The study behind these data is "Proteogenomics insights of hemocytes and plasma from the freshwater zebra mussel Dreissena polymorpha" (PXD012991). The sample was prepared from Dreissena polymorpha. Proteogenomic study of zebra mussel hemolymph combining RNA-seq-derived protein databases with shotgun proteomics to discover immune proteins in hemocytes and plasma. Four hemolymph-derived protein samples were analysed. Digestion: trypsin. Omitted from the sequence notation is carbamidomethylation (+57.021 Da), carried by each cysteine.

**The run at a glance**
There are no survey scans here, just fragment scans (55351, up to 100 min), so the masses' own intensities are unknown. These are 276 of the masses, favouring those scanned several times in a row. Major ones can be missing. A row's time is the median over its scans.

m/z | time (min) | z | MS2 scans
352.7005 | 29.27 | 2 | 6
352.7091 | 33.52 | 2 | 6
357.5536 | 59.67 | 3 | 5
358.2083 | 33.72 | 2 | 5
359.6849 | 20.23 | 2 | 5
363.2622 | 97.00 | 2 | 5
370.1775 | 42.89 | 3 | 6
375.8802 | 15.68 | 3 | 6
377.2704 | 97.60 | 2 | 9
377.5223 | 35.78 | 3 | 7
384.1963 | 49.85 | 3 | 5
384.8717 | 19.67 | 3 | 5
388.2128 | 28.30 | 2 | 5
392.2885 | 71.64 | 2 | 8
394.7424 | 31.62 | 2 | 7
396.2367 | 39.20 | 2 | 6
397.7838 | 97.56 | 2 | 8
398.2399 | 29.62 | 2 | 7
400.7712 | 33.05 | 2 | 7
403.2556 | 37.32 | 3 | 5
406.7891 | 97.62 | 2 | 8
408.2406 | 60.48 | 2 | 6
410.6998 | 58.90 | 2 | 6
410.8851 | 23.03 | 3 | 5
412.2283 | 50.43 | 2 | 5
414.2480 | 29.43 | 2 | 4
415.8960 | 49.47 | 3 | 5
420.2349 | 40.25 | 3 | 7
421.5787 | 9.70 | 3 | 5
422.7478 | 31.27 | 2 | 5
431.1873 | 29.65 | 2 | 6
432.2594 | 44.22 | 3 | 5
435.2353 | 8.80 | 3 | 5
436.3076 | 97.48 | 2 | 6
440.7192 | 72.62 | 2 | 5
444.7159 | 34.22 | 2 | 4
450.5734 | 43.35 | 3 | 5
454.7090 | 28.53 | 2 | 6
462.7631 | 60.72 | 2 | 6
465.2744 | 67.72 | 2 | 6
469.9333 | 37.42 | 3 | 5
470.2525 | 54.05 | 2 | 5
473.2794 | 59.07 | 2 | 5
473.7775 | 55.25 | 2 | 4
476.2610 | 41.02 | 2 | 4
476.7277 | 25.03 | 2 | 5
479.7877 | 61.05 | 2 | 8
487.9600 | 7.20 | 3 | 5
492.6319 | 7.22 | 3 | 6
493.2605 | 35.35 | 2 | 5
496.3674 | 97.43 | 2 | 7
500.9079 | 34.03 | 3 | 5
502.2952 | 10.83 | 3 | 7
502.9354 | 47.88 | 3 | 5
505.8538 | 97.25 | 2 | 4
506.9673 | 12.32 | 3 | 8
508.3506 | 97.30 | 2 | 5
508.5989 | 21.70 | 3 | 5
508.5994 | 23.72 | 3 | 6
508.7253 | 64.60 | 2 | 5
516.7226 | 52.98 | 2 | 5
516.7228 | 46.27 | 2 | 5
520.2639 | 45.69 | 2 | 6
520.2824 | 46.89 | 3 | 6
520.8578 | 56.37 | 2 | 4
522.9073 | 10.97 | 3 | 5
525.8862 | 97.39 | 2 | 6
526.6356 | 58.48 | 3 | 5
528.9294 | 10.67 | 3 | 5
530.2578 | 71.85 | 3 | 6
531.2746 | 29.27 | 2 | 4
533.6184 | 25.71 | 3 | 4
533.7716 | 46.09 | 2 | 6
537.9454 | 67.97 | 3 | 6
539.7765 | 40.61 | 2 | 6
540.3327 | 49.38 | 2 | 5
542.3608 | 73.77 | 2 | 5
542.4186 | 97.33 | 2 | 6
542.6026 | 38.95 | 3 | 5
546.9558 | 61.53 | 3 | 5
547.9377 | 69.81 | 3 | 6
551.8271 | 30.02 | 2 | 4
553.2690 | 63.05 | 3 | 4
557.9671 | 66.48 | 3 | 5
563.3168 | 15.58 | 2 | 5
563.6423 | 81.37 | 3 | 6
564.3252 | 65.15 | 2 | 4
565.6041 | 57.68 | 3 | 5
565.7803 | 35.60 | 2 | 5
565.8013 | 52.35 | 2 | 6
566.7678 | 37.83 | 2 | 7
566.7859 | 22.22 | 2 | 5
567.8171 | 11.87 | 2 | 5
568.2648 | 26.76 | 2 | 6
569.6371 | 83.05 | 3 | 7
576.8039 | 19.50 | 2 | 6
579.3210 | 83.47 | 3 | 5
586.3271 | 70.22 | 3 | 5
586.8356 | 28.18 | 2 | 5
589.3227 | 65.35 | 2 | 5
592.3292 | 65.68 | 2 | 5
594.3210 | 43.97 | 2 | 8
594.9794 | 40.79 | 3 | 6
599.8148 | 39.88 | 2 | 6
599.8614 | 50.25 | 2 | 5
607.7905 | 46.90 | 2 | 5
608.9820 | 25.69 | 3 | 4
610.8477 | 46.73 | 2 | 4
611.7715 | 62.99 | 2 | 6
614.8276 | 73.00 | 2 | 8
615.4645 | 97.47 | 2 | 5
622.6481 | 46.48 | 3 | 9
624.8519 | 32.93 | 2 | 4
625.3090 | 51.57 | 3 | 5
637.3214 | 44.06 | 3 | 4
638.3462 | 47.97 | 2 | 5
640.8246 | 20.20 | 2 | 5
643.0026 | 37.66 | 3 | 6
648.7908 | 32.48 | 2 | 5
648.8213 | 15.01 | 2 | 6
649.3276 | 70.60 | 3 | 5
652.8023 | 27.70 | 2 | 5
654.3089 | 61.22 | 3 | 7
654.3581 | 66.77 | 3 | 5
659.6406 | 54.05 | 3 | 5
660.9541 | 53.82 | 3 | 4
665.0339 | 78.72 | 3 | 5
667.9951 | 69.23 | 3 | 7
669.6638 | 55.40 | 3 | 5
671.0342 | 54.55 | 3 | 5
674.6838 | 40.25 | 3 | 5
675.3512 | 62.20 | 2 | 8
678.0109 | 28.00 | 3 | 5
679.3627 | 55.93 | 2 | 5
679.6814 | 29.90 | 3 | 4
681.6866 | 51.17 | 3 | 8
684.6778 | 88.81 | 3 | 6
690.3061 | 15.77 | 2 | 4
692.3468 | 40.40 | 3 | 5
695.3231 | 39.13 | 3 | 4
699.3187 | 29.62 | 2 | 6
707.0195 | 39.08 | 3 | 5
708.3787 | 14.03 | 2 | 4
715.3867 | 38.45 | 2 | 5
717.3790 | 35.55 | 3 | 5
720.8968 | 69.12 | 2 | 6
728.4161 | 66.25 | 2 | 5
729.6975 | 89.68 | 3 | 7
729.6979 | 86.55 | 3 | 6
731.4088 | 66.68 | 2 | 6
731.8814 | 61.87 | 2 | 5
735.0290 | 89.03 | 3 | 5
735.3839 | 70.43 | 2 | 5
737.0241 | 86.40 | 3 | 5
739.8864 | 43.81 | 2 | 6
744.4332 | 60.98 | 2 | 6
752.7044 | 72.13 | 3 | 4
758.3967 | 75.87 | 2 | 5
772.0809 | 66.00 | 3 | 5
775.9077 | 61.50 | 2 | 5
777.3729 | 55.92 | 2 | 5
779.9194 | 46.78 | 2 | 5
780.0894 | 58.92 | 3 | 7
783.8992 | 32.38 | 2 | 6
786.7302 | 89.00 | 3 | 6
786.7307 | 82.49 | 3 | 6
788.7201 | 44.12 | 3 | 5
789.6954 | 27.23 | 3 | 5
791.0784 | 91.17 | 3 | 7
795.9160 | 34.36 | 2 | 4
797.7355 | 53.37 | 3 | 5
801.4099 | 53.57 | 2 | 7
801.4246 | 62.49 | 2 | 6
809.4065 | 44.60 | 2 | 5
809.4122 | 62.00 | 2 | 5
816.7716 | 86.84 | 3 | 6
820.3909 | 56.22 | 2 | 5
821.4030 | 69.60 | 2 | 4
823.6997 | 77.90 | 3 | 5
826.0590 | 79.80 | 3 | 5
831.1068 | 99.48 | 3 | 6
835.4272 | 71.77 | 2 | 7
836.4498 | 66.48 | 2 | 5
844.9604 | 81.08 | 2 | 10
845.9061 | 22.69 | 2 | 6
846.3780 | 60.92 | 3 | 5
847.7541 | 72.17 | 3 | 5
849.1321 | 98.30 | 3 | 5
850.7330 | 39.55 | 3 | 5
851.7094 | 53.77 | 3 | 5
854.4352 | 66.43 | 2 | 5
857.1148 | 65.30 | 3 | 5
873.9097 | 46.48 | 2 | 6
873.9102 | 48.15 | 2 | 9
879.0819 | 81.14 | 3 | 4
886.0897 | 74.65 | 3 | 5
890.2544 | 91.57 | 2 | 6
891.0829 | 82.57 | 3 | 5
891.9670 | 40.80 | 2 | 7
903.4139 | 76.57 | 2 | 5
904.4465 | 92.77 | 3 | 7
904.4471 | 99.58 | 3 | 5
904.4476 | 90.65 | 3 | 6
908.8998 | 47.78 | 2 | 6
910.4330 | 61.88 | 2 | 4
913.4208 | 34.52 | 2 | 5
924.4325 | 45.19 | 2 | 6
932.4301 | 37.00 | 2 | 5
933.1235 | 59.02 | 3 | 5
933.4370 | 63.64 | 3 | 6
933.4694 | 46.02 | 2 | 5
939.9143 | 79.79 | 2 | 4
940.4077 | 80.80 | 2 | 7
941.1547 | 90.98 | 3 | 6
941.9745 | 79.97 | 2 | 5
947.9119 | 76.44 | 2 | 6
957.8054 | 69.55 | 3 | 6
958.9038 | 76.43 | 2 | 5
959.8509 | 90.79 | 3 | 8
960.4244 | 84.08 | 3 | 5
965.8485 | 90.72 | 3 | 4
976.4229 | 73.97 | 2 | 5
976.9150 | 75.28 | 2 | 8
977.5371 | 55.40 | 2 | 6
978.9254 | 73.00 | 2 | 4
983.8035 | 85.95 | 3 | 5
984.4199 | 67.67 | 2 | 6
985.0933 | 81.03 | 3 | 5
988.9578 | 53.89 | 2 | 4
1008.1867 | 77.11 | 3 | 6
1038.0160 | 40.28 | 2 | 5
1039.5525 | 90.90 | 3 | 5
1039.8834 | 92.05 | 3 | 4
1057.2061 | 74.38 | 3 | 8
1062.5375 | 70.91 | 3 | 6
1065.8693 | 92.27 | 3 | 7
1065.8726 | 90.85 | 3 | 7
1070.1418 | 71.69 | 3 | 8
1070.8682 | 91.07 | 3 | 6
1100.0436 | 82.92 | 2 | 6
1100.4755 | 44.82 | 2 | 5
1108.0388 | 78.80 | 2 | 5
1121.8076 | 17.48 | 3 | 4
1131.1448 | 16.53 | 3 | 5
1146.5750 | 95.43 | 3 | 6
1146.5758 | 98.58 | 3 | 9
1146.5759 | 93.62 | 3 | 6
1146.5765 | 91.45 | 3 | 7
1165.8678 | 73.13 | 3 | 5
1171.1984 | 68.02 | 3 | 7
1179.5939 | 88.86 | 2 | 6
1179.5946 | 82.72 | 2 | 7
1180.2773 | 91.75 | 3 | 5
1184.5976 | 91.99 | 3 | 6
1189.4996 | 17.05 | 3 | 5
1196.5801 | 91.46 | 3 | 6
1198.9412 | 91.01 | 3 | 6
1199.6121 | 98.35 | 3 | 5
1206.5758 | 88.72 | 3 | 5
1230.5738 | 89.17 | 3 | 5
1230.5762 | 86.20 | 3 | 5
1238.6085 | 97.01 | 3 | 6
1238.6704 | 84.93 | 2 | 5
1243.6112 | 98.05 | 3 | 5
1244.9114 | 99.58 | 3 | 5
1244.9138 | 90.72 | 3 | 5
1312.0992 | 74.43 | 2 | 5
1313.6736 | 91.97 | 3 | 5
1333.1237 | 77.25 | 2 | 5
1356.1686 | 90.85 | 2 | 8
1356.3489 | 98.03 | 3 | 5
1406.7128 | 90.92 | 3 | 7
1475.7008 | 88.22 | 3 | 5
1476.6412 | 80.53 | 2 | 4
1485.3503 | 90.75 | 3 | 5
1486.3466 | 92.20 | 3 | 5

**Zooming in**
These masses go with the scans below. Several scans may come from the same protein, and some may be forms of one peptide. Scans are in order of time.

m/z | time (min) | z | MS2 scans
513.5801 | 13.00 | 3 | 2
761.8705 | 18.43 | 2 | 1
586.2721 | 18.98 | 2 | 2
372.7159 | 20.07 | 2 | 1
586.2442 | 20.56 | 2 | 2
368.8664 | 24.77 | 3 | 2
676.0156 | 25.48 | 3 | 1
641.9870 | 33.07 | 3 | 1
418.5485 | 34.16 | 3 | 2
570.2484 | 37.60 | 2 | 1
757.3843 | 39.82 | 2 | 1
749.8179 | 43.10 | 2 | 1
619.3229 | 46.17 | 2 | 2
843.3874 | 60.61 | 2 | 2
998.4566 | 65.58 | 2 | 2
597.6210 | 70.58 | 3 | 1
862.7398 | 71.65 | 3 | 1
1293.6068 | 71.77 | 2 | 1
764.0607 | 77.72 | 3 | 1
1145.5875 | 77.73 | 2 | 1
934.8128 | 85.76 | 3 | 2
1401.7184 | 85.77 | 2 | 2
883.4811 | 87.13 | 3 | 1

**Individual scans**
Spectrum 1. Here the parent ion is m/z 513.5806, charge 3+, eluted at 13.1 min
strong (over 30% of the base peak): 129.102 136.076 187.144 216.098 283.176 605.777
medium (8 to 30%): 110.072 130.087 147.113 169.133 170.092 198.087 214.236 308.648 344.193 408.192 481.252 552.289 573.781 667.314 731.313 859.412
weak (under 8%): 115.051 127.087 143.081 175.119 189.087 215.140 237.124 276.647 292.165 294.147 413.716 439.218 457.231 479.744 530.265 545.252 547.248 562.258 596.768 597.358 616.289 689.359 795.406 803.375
Matched peaks: H immonium at 110.072; b2 at 115.051; y1-H2O at 129.102; y1-NH3 at 130.087; Y immonium at 136.076; y1 at 147.113; b3-H2O at 198.087; b3 at 216.098; y5-CH4SO++ at 276.647; y2 at 294.147; y5++ at 308.648; y3-CH4SO at 344.193; y3 at 408.192; y4-CH4SO at 481.252; y9-CH4SO++ at 530.265; y4 at 545.252; y5-CH4SO at 552.289; y9++ at 562.258; y10-CH4SO++ at 573.781; y10-H2O++ at 596.768; y10++ at 605.777; y5 at 616.289; y6-CH4SO at 667.314; y6 at 731.313; y7 at 859.412
Best hit: GGTISTYKDAHNM[Oxidation]K
Confidence in the match: secure, 99%

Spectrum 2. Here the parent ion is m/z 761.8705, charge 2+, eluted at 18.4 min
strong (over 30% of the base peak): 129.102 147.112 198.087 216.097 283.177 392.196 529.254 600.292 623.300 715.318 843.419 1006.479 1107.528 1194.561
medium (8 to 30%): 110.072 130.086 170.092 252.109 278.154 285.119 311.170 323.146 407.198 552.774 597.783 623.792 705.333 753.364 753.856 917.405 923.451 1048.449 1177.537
Compared with scan 1, this peptide measures about 15.99 Da lighter. Shared peaks include that scan's b3 and y1. Shifted by that mass: that scan's y2 to 278.154, y3 to 392.196, y4 to 529.254, y5 to 600.292, y6 to 715.318.
Matched peaks: H immonium at 110.072; y1-H2O at 129.102; y1-NH3 at 130.086; y1 at 147.112; b3-H2O at 198.087; b3 at 216.097; int(HN) at 252.109; y2 at 278.154; b4-H2O at 311.170; int(AHN) at 323.146; y3 at 392.196; y4 at 529.254; y10++ at 597.783; y5 at 600.292; b12++ at 623.300; y6 at 715.318; p-NH3++ at 753.364; y7 at 843.419; b9 at 923.451; y8 at 1006.479; y9 at 1107.528; y10-NH3 at 1177.537; y10 at 1194.561
Best hit: GGTISTYKDAHNMK
Confidence in the match: secure, 99%

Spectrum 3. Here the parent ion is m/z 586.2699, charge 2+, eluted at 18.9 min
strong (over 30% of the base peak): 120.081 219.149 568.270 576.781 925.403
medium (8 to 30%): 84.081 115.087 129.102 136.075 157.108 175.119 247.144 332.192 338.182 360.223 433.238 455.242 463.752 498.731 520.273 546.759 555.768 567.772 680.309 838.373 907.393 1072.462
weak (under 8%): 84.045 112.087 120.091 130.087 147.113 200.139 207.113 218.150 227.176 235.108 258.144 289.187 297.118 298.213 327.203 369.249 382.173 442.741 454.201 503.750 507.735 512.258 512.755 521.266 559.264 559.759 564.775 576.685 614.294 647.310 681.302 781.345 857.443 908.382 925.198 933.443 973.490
Matched peaks: Q-NH3 immonium at 84.045; K-NH3 immonium at 84.081; F immonium at 120.081; y1-H2O at 129.102; y1-NH3 at 130.087; y1 at 147.113; int(FS-CO) at 207.113; a2 at 219.149; int(FS) at 235.108; b2 at 247.144; y2-NH3 at 258.144; y3 at 332.192; y7-H2O++ at 382.173; y4 at 433.238; y9-H2O++ at 454.201; y5 at 520.273; y6 at 680.309; y7 at 781.345; y8 at 838.373; y9-H2O at 907.393; y9-NH3 at 908.382; y9 at 925.403; y10 at 1072.462
Best hit: VFSGTCSTGQK
Confidence in the match: probable, 90%

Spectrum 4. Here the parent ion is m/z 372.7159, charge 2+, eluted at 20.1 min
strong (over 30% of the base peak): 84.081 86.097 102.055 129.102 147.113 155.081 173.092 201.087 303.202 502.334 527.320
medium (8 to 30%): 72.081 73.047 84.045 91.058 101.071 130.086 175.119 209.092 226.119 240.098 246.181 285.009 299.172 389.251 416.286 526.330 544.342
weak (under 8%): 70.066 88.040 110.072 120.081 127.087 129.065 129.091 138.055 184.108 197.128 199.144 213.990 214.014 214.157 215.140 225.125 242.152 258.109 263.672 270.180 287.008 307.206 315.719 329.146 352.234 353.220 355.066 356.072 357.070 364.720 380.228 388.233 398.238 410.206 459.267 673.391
Matched peaks: V immonium at 72.081; E-H2O immonium at 84.045; K-NH3 immonium at 84.081; L/I immonium at 86.097; Q immonium at 101.071; E immonium at 102.055; y1-H2O at 129.102; y1-NH3 at 130.086; y1 at 147.113; a2 at 173.092; b2 at 201.087; int(QL-CO) at 214.157; int(EQ-H2O) at 240.098; int(QL) at 242.152; y2 at 246.181; int(EQ) at 258.109; int(LGV) at 270.180; int(QLG) at 299.172; y3 at 303.202; b3 at 329.146; int(QLGV) at 398.238; y4 at 416.286; y5-NH3 at 527.320; y5 at 544.342; y6 at 673.391
Best hit: AEQLGVK
Confidence in the match: secure, 99%

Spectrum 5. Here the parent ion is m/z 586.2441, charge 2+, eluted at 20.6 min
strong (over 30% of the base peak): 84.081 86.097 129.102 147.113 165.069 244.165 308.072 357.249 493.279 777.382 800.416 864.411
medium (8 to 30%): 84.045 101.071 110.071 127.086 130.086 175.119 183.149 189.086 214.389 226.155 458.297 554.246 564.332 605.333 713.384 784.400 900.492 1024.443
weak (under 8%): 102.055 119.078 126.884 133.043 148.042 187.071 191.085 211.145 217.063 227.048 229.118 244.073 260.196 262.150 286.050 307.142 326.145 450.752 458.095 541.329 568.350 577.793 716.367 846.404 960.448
Matched peaks: K-NH3 immonium at 84.081; L/I immonium at 86.097; y1-H2O at 129.102; y1-NH3 at 130.086; C(cam) immonium at 133.043; y1 at 147.113; b2-CH4SO at 244.073; y2 at 260.196; b2 at 308.072; y3 at 357.249; y4 at 458.297; p-CH4SO++ at 554.246; y5 at 605.333; y7-CH4SO at 713.384; y7 at 777.382; y8-CH4SO at 800.416; y8-H2O at 846.404; y8 at 864.411; y9-CH4SO at 960.448; y9 at 1024.443
Best hit: M[Oxidation]CSGDM[Oxidation]TPLK
Confidence in the match: secure, 99%

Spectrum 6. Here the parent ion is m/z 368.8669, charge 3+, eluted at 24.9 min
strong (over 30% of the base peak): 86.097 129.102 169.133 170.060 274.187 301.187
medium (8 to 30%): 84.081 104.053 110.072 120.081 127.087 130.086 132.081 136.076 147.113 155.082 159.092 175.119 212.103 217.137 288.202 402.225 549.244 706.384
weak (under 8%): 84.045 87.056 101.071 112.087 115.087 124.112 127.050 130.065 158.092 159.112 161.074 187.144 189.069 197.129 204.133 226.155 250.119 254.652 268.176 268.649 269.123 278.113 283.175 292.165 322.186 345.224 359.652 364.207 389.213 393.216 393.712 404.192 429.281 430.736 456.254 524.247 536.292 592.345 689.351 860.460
Matched peaks: K-NH3 immonium at 84.081; L/I immonium at 86.097; N immonium at 87.056; M immonium at 104.053; y1-H2O at 129.102; y1-NH3 at 130.086; Y immonium at 136.076; y1 at 147.113; y2 at 204.133; a2 at 217.137; int(GPN) at 269.123; y3-H2O at 283.175; y3 at 301.187; y7-NH3++ at 393.712; y7++ at 402.225; y4 at 429.281; y8++ at 430.736; y5 at 592.345; y6-NH3 at 689.351; y6 at 706.384; y8 at 860.460
Best hit: IMGPNYKPGK
Confidence in the match: secure, 99%

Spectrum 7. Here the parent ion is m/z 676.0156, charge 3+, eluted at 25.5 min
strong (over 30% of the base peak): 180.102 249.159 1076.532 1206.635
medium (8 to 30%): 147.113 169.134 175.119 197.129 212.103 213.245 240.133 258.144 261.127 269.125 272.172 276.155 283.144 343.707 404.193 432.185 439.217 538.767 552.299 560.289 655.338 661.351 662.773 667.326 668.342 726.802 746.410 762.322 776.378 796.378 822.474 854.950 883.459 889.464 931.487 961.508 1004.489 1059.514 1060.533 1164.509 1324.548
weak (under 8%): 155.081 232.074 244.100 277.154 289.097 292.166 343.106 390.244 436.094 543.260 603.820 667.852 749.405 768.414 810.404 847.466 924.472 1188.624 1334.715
Matched peaks: y1 at 147.113; b2-CH4SO at 197.129; y2-H2O at 258.144; b2 at 261.127; int(GPN) at 269.125; y2 at 276.155; int(GPNY) at 432.185; y3 at 439.217; y4 at 552.299; y10++ at 603.820; int(PGKKED) at 655.338; y5 at 667.326; y12++ at 749.405; y6 at 796.378; y14++ at 854.950; y15++ at 883.459; y7 at 924.472; y10-H2O at 1188.624; y10 at 1206.635; y11 at 1334.715
Best hit: IM[Oxidation]GPNYKPGKKEDLYEK
Confidence in the match: secure, 99%

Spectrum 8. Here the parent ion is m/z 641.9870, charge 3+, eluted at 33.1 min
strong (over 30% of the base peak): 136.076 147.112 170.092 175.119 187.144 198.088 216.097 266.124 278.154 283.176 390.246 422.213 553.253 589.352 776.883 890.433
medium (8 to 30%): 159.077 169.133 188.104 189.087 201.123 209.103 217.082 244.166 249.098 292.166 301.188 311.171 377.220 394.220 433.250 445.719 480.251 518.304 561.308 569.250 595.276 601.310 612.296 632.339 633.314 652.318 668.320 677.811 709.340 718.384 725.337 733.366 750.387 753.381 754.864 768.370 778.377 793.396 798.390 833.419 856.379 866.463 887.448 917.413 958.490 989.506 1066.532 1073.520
Matched peaks: Y immonium at 136.076; y1 at 147.112; a3 at 188.104; b3-H2O at 198.088; b3 at 216.097; y2 at 278.154; b4-H2O at 311.171; y3 at 377.220; y6-NH3 at 733.366; y6 at 750.387; y12++ at 754.864; y13++ at 798.390; b8-H2O at 833.419; y7 at 887.448; y8 at 958.490; y9 at 1073.520
Best hit: GGTISTYK[Carbamyl]DAHNMKVMK
Confidence in the match: outside chance, 35%
Could also be: none of these [favoured, 65%]

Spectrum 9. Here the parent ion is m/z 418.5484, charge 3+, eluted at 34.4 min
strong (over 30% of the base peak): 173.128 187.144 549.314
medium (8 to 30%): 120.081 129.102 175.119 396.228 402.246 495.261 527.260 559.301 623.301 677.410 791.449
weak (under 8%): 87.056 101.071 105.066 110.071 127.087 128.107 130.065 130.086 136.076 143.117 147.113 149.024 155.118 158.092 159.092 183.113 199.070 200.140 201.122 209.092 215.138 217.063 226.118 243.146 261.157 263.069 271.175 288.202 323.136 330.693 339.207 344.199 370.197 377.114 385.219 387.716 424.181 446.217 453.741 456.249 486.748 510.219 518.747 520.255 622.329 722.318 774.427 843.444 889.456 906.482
Matched peaks: N immonium at 87.056; F immonium at 120.081; y1-NH3 at 158.092; a2 at 173.128; y1 at 175.119; b2-H2O at 183.113; b2 at 201.122; int(NK) at 243.146; int(M[Oxidation]D) at 263.069; y2-NH3 at 271.175; y2 at 288.202; y5-NH3++ at 330.693; y5++ at 339.207; int(M[Oxidation]DN) at 377.114; y3-NH3 at 385.219; y6-NH3++ at 387.716; y6++ at 396.228; y3 at 402.246; y7++ at 453.741; y8-CH4SO++ at 495.261; y8-NH3++ at 518.747; y8++ at 527.260; y4 at 549.314; y5 at 677.410; y6-NH3 at 774.427; y6 at 791.449; y7-NH3 at 889.456; y7 at 906.482
Best hit: SIM[Oxidation]DNKFNIR
Confidence in the match: secure, 99%

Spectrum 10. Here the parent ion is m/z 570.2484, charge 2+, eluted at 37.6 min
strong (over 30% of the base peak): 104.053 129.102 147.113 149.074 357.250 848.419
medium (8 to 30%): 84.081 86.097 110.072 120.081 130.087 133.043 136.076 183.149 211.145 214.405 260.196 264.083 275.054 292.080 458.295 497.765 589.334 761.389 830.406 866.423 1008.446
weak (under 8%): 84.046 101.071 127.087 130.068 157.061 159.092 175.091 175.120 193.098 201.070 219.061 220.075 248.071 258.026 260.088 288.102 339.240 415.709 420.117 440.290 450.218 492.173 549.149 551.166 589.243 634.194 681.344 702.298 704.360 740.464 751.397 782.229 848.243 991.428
Against scan 5, the neutral mass is about 31.99 Da lighter. Recurring here: that scan's y1, y2, y3 and y4.
Matched peaks: K-NH3 immonium at 84.081; L/I immonium at 86.097; M immonium at 104.053; y1-H2O at 129.102; y1-NH3 at 130.087; C(cam) immonium at 133.043; y1 at 147.113; int(PL-CO) at 183.149; int(PL) at 211.145; int(CS-CO) at 220.075; int(CS) at 248.071; int(SGD) at 260.088; y2 at 260.196; a2 at 264.083; b2 at 292.080; y3-H2O at 339.240; y3 at 357.250; y8-H2O++ at 415.709; int(CSGD) at 420.117; y4-H2O at 440.290; y4 at 458.295; b5 at 551.166; y5 at 589.334; y6 at 704.360; y7 at 761.389; y8-H2O at 830.406; y8 at 848.419; y9-NH3 at 991.428; y9 at 1008.446
Best hit: MCSGDMTPLK
Confidence in the match: secure, 99%

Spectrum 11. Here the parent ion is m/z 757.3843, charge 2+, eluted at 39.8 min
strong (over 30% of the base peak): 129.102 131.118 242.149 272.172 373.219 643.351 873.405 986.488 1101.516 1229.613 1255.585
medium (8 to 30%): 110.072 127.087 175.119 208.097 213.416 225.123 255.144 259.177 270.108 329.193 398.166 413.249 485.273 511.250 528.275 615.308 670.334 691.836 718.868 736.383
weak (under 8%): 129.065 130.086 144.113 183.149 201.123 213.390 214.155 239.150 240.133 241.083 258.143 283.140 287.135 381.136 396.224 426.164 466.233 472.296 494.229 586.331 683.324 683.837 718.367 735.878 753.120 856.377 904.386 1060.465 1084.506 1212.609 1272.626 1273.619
Matched peaks: y1 at 175.119; int(VT) at 201.123; a2 at 214.155; b2-NH3 at 225.123; b2 at 242.149; y2-NH3 at 255.144; y2 at 272.172; int(K[Carbamyl]D) at 287.135; y3 at 373.219; b3-NH3 at 396.224; b3 at 413.249; b4-NH3 at 511.250; b4 at 528.275; y5 at 586.331; y6 at 643.351; b12++ at 670.334; y12-H2O++ at 691.836; y8-NH3 at 856.377; y8 at 873.405; y9 at 986.488; y10 at 1101.516; y11-NH3 at 1255.585; y11 at 1272.626; y11 iso1 at 1273.619
Best hit: LQK[Carbamyl]DIDDGNVTPR
Confidence in the match: probable, 90%

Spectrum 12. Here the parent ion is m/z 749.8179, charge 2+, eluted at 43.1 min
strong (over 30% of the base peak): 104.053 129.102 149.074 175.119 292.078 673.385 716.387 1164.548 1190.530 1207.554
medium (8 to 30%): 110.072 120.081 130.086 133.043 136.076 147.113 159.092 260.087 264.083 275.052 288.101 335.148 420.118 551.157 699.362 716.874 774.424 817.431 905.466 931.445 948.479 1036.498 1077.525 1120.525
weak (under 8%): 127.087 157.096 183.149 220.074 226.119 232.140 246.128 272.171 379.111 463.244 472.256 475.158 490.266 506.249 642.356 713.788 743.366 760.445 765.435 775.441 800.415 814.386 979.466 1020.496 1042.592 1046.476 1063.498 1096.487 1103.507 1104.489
Against scan 10, the neutral mass is about 359.14 Da heavier. The peaks in common include scan 10's b2 and b5. Shifted by that mass: that scan's y1 to 506.249 (y3 here), y3 to 716.387 (y5 here), y4 to 817.431 (y6 here), y5 to 948.479 (y7 here), y6 to 1063.498 (y8 here).
Matched peaks: M immonium at 104.053; C(cam) immonium at 133.043; y1 at 175.119; int(SGD) at 260.087; a2 at 264.083; b2 at 292.078; y2 at 335.148; b3 at 379.111; int(CSGD) at 420.118; y3 at 506.249; b5 at 551.157; y5-NH3 at 699.362; y5 at 716.387; y6-NH3 at 800.415; y6 at 817.431; y7-NH3 at 931.445; y7 at 948.479; y8-NH3 at 1046.476; y8 at 1063.498; y9-NH3 at 1103.507; y9 at 1120.525; y10-NH3 at 1190.530; y10 at 1207.554
Best hit: MCSGDMTPLK[Carbamyl]CR
Confidence in the match: probable, 90%

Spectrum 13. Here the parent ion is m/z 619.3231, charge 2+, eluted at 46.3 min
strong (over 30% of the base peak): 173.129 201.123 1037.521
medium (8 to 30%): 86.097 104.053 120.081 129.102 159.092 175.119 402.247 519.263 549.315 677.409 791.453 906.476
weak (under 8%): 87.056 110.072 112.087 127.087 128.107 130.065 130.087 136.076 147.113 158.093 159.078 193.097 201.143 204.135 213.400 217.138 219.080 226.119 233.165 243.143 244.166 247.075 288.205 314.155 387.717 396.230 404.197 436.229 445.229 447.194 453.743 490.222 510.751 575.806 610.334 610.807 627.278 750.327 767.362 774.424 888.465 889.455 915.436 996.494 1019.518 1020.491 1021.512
Relative to scan 9, the neutral mass is about 15.99 Da lighter. The peaks in common include that scan's y2, y3, y4, y5, y6, y6++, y7 and y7++. Moved by the same mass, divided by the ion's charge: scan 9's y8++ to 519.263.
Matched peaks: L/I immonium at 86.097; N immonium at 87.056; M immonium at 104.053; R-NH3 immonium at 112.087; F immonium at 120.081; y1-NH3 at 158.093; a2 at 173.129; y1 at 175.119; b2 at 201.123; int(MD-CO) at 219.080; int(NK) at 243.143; int(MD) at 247.075; y2 at 288.205; b3-H2O at 314.155; y6-NH3++ at 387.717; y6++ at 396.230; y3 at 402.247; y7-NH3++ at 445.229; b4 at 447.194; y7++ at 453.743; y8-NH3++ at 510.751; y8++ at 519.263; y4 at 549.315; y9++ at 575.806; p-NH3++ at 610.807; y5 at 677.409; y6-NH3 at 774.424; y6 at 791.453; y7-H2O at 888.465; y7-NH3 at 889.455; y7 at 906.476; y8-H2O at 1019.518; y8-NH3 at 1020.491; y8 at 1037.521
Best hit: SIMDNKFNIR
Confidence in the match: secure, 99%

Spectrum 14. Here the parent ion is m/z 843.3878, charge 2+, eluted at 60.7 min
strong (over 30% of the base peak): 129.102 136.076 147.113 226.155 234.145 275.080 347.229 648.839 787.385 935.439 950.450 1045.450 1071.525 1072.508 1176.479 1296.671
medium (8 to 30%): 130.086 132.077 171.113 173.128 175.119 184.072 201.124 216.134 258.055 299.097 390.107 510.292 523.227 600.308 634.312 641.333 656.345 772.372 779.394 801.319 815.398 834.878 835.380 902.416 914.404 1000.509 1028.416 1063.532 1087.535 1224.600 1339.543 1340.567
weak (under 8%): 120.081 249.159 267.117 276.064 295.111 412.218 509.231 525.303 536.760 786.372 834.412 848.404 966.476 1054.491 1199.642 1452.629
Matched peaks: y1-H2O at 129.102; y1-NH3 at 130.086; Y immonium at 136.076; y1 at 147.113; int(IS-CO) at 173.128; int(IS) at 201.124; y2-H2O at 216.134; int(PK) at 226.155; y2 at 234.145; b2-NH3 at 258.055; int(MY-CO) at 267.117; b2 at 275.080; int(CD) at 276.064; int(MY) at 295.111; y3 at 347.229; b3 at 390.107; int(PKGE) at 412.218; y4 at 510.292; b9++ at 523.227; int(PKGEL) at 525.303; y10++ at 600.308; y5 at 641.333; y11++ at 648.839; int(PKGELM) at 656.345; y6 at 772.372; y13++ at 786.372; b7 at 801.319; p-NH3++ at 834.878; p-NH3++ iso1 at 835.380; b8 at 914.404; b9-NH3 at 1028.416; b9 at 1045.450; y9-NH3 at 1054.491; y9 at 1071.525; b10 at 1176.479; y11 at 1296.671; b11 at 1339.543; b12 at 1452.629
Best hit: NCDPKGELMMYISK
Confidence in the match: secure, 99%

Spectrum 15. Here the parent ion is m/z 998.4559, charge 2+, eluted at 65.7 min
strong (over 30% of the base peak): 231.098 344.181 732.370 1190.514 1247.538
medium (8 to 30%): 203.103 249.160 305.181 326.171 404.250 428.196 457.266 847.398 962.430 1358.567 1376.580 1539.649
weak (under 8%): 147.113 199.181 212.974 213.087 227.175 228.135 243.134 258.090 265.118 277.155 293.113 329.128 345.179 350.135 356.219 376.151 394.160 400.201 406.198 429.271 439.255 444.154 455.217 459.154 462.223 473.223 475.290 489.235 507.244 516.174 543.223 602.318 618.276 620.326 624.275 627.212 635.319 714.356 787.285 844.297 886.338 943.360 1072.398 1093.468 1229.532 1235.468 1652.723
Matched peaks: y1 at 147.113; int(LL-CO) at 199.181; a2 at 203.103; b2-H2O at 213.087; int(LL) at 227.175; int(AVG) at 228.135; b2 at 231.098; int(EL) at 243.134; int(LY-CO) at 249.160; int(PC) at 258.090; int(YE-CO) at 265.118; int(LY) at 277.155; int(YE) at 293.113; y3 at 305.181; b3-H2O at 326.171; int(PCA) at 329.128; b3 at 344.181; int(YEG) at 350.135; int(ELL) at 356.219; y4 at 404.250; int(LYE) at 406.198; int(PCAV) at 428.196; a4 at 429.271; b4-H2O at 439.255; int(DPCA) at 444.154; b4 at 457.266; int(PMDD) at 459.154; y5 at 475.290; b5-H2O at 602.318; b5 at 620.326; y12++ at 624.275; y6 at 635.319; y7-H2O at 714.356; y7 at 732.370; y8 at 847.398; y9 at 962.430; y10 at 1093.468; y11 at 1190.514; y12-H2O at 1229.532; y12 at 1247.538; y13-H2O at 1358.567; y13 at 1376.580; y14 at 1539.649; y15 at 1652.723
Best hit: TELLYEGPMDDPCAVGTK
Confidence in the match: secure, 99%

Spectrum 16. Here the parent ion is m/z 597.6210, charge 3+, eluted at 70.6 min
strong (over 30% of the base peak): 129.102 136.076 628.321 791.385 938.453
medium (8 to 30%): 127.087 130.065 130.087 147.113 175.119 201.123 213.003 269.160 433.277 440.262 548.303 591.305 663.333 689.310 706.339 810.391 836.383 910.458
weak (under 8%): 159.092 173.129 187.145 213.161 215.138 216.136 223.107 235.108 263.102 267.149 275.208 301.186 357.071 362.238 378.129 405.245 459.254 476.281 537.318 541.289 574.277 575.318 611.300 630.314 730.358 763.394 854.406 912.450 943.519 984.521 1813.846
Matched peaks: b2-NH3++ at 127.087; y1-H2O at 129.102; y1-NH3 at 130.087; Y immonium at 136.076; y1 at 147.113; W immonium at 159.092; int(FD-CO) at 235.108; int(FD) at 263.102; y2-NH3 at 301.186; int(FDD) at 378.129; y3 at 405.245; y4-NH3 at 459.254; y4 at 476.281; y5-NH3 at 574.277; y5 at 591.305; b5-NH3 at 611.300; b5 at 628.321; y6-NH3 at 689.310; y6 at 706.339; a6 at 763.394; b6 at 791.385; y7-NH3 at 836.383; a7 at 910.458; b7 at 938.453
Best hit: RLWGDYFFDDASK[Carbamyl]K
Confidence in the match: favoured, 80%
Could also be: none of these [outside chance, 20%]

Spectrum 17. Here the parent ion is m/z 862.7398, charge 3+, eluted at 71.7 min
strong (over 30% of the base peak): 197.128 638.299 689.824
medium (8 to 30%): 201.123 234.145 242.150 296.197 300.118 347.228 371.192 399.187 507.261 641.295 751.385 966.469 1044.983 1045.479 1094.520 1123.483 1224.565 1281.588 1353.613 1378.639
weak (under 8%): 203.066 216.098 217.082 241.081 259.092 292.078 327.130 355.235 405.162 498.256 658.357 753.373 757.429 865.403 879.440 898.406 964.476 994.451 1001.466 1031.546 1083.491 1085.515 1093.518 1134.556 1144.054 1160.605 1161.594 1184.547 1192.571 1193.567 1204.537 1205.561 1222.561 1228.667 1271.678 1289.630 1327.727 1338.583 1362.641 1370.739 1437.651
Matched peaks: b2 at 203.066; y2 at 234.145; int(PVV) at 296.197; b3 at 300.118; y3 at 347.228; a4 at 371.192; b4 at 399.187; int(IMC) at 405.162; b5 at 498.256; y4 at 507.261; y5 at 638.299; y6 at 751.385; y7 at 879.440; y8 at 966.469; y16++ at 1001.466; y17++ at 1044.983; y17++ iso1 at 1045.479; y18-H2O++ at 1085.515; y18++ at 1094.520; b10 at 1134.556; y19++ at 1144.054; y20++ at 1192.571; y10 at 1224.565; y11 at 1353.613; b12 at 1362.641
Best hit: SDPVVSYRETVEEESQIMCLSK
Confidence in the match: secure, 99%
Probable co-eluting peptide: SLFPPTNASMYNLDR/2 at m/z 863.42, with b2 at 201.123; y7 at 898.406; y9 at 1083.491; y11 at 1281.588; y12 at 1378.639

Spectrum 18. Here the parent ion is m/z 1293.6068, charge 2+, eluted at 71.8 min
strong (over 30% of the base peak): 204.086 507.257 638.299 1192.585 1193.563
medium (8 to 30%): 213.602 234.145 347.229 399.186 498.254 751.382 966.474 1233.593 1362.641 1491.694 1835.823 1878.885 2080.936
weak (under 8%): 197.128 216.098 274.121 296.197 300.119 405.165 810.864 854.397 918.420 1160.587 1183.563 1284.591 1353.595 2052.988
Same neutral mass as scan 17, at another charge and at about the same time. Shared peaks include that scan's y2, y3, y4, y5, y6, y8, y11 and y20++.
Matched peaks: int(PV) at 197.128; int(SQ) at 216.098; y2 at 234.145; int(CL) at 274.121; int(PVV) at 296.197; b3 at 300.119; y3 at 347.229; b4 at 399.186; b5 at 498.254; y4 at 507.257; y5 at 638.299; y6 at 751.382; b14++ at 810.864; b15++ at 854.397; b16++ at 918.420; y8 at 966.474; y20-H2O++ at 1183.563; y20++ at 1192.585; b11 at 1233.593; p-H2O++ at 1284.591; y11 at 1353.595; b12 at 1362.641; b13 at 1491.694; b16 at 1835.823
Best hit: SDPVVSYRETVEEESQIMCLSK
Confidence in the match: secure, 99%

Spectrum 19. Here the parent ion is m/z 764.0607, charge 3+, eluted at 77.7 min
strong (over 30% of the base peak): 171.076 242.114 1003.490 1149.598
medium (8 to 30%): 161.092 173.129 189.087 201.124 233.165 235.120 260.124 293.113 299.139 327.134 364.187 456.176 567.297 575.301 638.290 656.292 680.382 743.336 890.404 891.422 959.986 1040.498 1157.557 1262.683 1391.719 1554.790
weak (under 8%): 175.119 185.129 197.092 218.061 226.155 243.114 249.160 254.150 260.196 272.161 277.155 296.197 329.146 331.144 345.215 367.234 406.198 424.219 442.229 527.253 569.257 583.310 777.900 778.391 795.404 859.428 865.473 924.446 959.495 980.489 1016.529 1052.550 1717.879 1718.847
Matched peaks: a2 at 161.092; b2-H2O at 171.076; int(IS-CO) at 173.129; int(AI) at 185.129; b2 at 189.087; int(IS) at 201.124; int(PK) at 226.155; b3-H2O at 242.114; int(LY-CO) at 249.160; int(AIS-H2O) at 254.150; b3 at 260.124; y2 at 260.196; int(AIS) at 272.161; int(LY) at 277.155; int(YE) at 293.113; int(YY-CO) at 299.139; int(YY) at 327.134; int(SLY) at 364.187; int(YEI) at 406.198; b5-H2O at 442.229; int(YYE) at 456.176; int(SLYY) at 527.253; y4 at 567.297; int(LYYE) at 569.257; y9++ at 575.301; int(PKEDL) at 583.310; y5 at 680.382; int(PKEDLC) at 743.336; y12++ at 777.900; y6-NH3 at 778.391; y6 at 795.404; y13++ at 859.428; y7 at 924.446; y15++ at 959.495; y8 at 1052.550; y9 at 1149.598; y10 at 1262.683; y11 at 1391.719; y12 at 1554.790; y13 at 1717.879
Best hit: STAISLYYEIPKEDLCFIK
Confidence in the match: secure, 99%

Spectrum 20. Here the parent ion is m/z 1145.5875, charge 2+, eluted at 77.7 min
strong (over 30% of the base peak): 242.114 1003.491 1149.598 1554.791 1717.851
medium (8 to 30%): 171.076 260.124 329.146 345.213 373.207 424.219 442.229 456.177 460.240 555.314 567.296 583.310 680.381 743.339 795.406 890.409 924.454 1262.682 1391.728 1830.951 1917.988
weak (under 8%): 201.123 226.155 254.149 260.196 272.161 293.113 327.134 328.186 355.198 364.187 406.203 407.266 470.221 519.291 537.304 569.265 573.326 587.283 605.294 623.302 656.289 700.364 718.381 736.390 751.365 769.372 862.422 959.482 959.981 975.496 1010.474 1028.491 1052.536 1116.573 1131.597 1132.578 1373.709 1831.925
Same neutral mass as scan 19, at another charge and at about the same time. Shared peaks include that scan's y7, y8, y9, y10, y11, y12, y13 and y15++.
Matched peaks: b2-H2O at 171.076; int(IS) at 201.123; int(PK) at 226.155; b3-H2O at 242.114; int(AIS-H2O) at 254.149; b3 at 260.124; y2 at 260.196; int(AIS) at 272.161; int(YE) at 293.113; int(YY) at 327.134; a4 at 345.213; b4-H2O at 355.198; int(SLY) at 364.187; b4 at 373.207; y3 at 407.266; b5-H2O at 442.229; int(YYE) at 456.177; b5 at 460.240; b6-H2O at 555.314; y4 at 567.296; int(LYYE) at 569.265; b6 at 573.326; int(PKEDL) at 583.310; y5 at 680.381; b7-H2O at 718.381; b7 at 736.390; int(PKEDLC) at 743.339; y6 at 795.406; y7 at 924.454; y15++ at 959.482; y15++ iso1 at 959.981; b9-H2O at 1010.474; b9 at 1028.491; y8 at 1052.536; y9-H2O at 1131.597; y9-NH3 at 1132.578; y9 at 1149.598; y10 at 1262.682; y11-H2O at 1373.709; y11 at 1391.728; y12 at 1554.791; y13 at 1717.851; y14 at 1830.951; y15 at 1917.988
Best hit: STAISLYYEIPKEDLCFIK
Confidence in the match: secure, 99%

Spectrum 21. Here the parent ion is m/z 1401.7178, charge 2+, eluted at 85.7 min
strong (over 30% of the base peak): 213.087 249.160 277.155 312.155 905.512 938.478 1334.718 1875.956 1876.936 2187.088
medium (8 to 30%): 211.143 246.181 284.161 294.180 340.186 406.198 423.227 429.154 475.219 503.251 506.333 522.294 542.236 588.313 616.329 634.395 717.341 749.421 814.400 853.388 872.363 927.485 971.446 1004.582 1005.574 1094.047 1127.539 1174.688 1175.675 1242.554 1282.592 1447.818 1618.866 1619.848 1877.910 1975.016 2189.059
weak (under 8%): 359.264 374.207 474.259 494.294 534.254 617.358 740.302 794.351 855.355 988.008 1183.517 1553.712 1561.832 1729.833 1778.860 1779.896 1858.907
Matched peaks: int(PI) at 211.143; int(PD) at 213.087; y2 at 246.181; a2 at 249.160; b2 at 277.155; int(PDV) at 312.155; int(IEP) at 340.186; y3 at 359.264; b3 at 406.198; int(PIPD) at 423.227; int(PCGN) at 429.154; b4 at 503.251; y4 at 506.333; int(PIPDV) at 522.294; int(PCGNI) at 542.236; b5 at 616.329; y5-NH3 at 617.358; y5 at 634.395; y6 at 749.421; y8 at 905.512; b8 at 927.485; y17++ at 938.478; y18++ at 988.008; y9 at 1004.582; y20++ at 1094.047; y11 at 1174.688; y12 at 1334.718; y13 at 1447.818; y14 at 1561.832; y15 at 1618.866; y17-NH3 at 1858.907; y17 at 1875.956; y18 at 1975.016; y20 at 2187.088
Best hit: YIEPIPDVPCGNICGLVGVDQFLVK
Confidence in the match: secure, 99%

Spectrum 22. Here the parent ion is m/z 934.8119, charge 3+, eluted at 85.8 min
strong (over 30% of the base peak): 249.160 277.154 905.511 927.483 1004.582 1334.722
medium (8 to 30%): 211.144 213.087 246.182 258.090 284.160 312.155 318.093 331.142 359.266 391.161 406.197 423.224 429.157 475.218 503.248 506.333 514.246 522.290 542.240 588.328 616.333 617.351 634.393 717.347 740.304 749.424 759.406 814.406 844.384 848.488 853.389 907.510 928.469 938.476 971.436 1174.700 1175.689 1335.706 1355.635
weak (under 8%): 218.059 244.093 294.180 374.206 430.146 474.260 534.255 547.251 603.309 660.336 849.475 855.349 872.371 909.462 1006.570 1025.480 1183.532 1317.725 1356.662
Same neutral mass as scan 21, in a different charge state and at about the same time. Recurring here: scan 21's y4, y5, y6, y8, y9, y11, y12 and y17++.
Matched peaks: int(PI) at 211.144; int(PD) at 213.087; int(CG) at 218.059; int(DQ) at 244.093; y2 at 246.182; a2 at 249.160; int(PC) at 258.090; b2 at 277.154; int(PDV) at 312.155; int(ICG) at 331.142; y3 at 359.266; int(DQF) at 391.161; b3 at 406.197; int(PIPD) at 423.224; int(PCGN) at 429.157; b4 at 503.248; y4 at 506.333; int(PIPDV) at 522.290; int(PCGNI) at 542.240; b5 at 616.333; y5 at 634.393; y6 at 749.424; y7 at 848.488; y8 at 905.511; b8-H2O at 909.462; b8 at 927.483; y17++ at 938.476; y9 at 1004.582; y11 at 1174.700; y12 at 1334.722; b12 at 1355.635
Best hit: YIEPIPDVPCGNICGLVGVDQFLVK
Confidence in the match: secure, 99%

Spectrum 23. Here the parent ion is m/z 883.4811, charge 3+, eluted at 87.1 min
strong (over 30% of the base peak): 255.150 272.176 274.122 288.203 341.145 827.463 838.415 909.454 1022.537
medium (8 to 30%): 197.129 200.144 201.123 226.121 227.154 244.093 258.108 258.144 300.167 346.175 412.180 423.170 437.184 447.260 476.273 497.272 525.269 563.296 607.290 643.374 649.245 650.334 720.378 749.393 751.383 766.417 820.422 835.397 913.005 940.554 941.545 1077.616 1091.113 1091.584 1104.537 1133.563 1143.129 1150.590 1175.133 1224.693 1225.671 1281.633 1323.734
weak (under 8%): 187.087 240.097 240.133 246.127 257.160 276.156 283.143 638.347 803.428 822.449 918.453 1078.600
Matched peaks: int(PAG) at 226.121; int(AGD) at 244.093; y2-H2O at 257.160; y2-NH3 at 258.144; a2 at 272.176; b2 at 300.167; int(PAGD) at 341.145; int(PAGDA) at 412.180; y4 at 447.260; int(PVTAQ) at 497.272; int(PAGDAL) at 525.269; y6 at 643.374; y8 at 827.463; y16++ at 913.005; y9 at 940.554; y10 at 1077.616; b21-H2O++ at 1143.129; y22++ at 1175.133; y11 at 1224.693; y12 at 1323.734
Best hit: WLPAGDALLQM[Oxidation]IVFHLPSPVTAQK
Confidence in the match: probable, 90%
Probable co-eluting peptide: LCYVALDFEQEMQIASTSSSLEK/3 at m/z 883.75, with b2 at 274.122; y2 at 276.156; b3 at 437.184; y4 at 476.273; b5 at 607.290; y6 at 650.334; b6 at 720.378; y7 at 751.383; b7 at 835.397; y8 at 838.415; y9 at 909.454; y10 at 1022.537; y11 at 1150.590; y12 at 1281.633

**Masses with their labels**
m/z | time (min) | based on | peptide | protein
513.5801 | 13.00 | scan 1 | GGTISTYKDAHNM[Oxidation]K | Tr-type G domain-containing protein (A0A9D4K7C8)
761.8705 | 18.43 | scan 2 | GGTISTYKDAHNMK | Tr-type G domain-containing protein (A0A9D4K7C8)
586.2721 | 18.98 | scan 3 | VFSGTCSTGQK | Tr-type G domain-containing protein (A0A9D4K7C8)
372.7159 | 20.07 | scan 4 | AEQLGVK | Tr-type G domain-containing protein (A0A9D4K7C8)
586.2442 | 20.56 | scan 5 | M[Oxidation]CSGDM[Oxidation]TPLK | Tr-type G domain-containing protein (A0A9D4K7C8)
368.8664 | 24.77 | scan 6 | IMGPNYKPGK | Tr-type G domain-containing protein (A0A9D4K7C8)
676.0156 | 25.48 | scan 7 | IM[Oxidation]GPNYKPGKKEDLYEK | Tr-type G domain-containing protein (A0A9D4K7C8)
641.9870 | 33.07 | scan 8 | GGTISTYK[Carbamyl]DAHNMKVMK (only a guess) | Tr-type G domain-containing protein (A0A9D4K7C8), if the peptide is right
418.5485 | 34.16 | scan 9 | SIM[Oxidation]DNKFNIR | Tr-type G domain-containing protein (A0A9D4K7C8)
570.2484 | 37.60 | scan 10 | MCSGDMTPLK | Tr-type G domain-containing protein (A0A9D4K7C8)
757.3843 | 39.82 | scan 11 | LQK[Carbamyl]DIDDGNVTPR | Tr-type G domain-containing protein (A0A9D4K7C8)
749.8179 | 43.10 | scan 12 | MCSGDMTPLK[Carbamyl]CR | Tr-type G domain-containing protein (A0A9D4K7C8)
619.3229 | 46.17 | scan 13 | SIMDNKFNIR | Tr-type G domain-containing protein (A0A9D4K7C8)
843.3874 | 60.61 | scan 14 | NCDPKGELMMYISK | Tr-type G domain-containing protein (A0A9D4K7C8)
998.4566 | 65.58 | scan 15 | TELLYEGPMDDPCAVGTK | Tr-type G domain-containing protein (A0A9D4K7C8)
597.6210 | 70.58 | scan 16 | RLWGDYFFDDASK[Carbamyl]K (uncertain) | Tr-type G domain-containing protein (A0A9D4K7C8), if the peptide is right
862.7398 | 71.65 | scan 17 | SDPVVSYRETVEEESQIMCLSK | Tr-type G domain-containing protein (A0A9D4K7C8)
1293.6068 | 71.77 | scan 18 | SDPVVSYRETVEEESQIMCLSK | Tr-type G domain-containing protein (A0A9D4K7C8)
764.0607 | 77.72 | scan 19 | STAISLYYEIPKEDLCFIK | Tr-type G domain-containing protein (A0A9D4K7C8)
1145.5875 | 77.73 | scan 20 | STAISLYYEIPKEDLCFIK | Tr-type G domain-containing protein (A0A9D4K7C8)
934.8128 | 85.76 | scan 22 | YIEPIPDVPCGNICGLVGVDQFLVK | Tr-type G domain-containing protein (A0A9D4K7C8)
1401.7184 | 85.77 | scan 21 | YIEPIPDVPCGNICGLVGVDQFLVK | Tr-type G domain-containing protein (A0A9D4K7C8)
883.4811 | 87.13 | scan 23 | WLPAGDALLQM[Oxidation]IVFHLPSPVTAQK | Tr-type G domain-containing protein (A0A9D4K7C8)

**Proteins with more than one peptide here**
- Scans 1, 2, 3, 4, 5, 6, 7, 9, 10, 11, 12, 13, 14, 15, 17, 18, 19, 20, 21, 22 and 23: 15 peptides of Tr-type G domain-containing protein (DPMN_107685, A0A9D4K7C8). These scans cover residues 11-20, 72-90, 265-276, 310-316, 337-360, 363-394, 410-420, 423-439, 451-489, 567-588 and 607-619 of its 689 residues. Scans 8 and 16 may belong here too.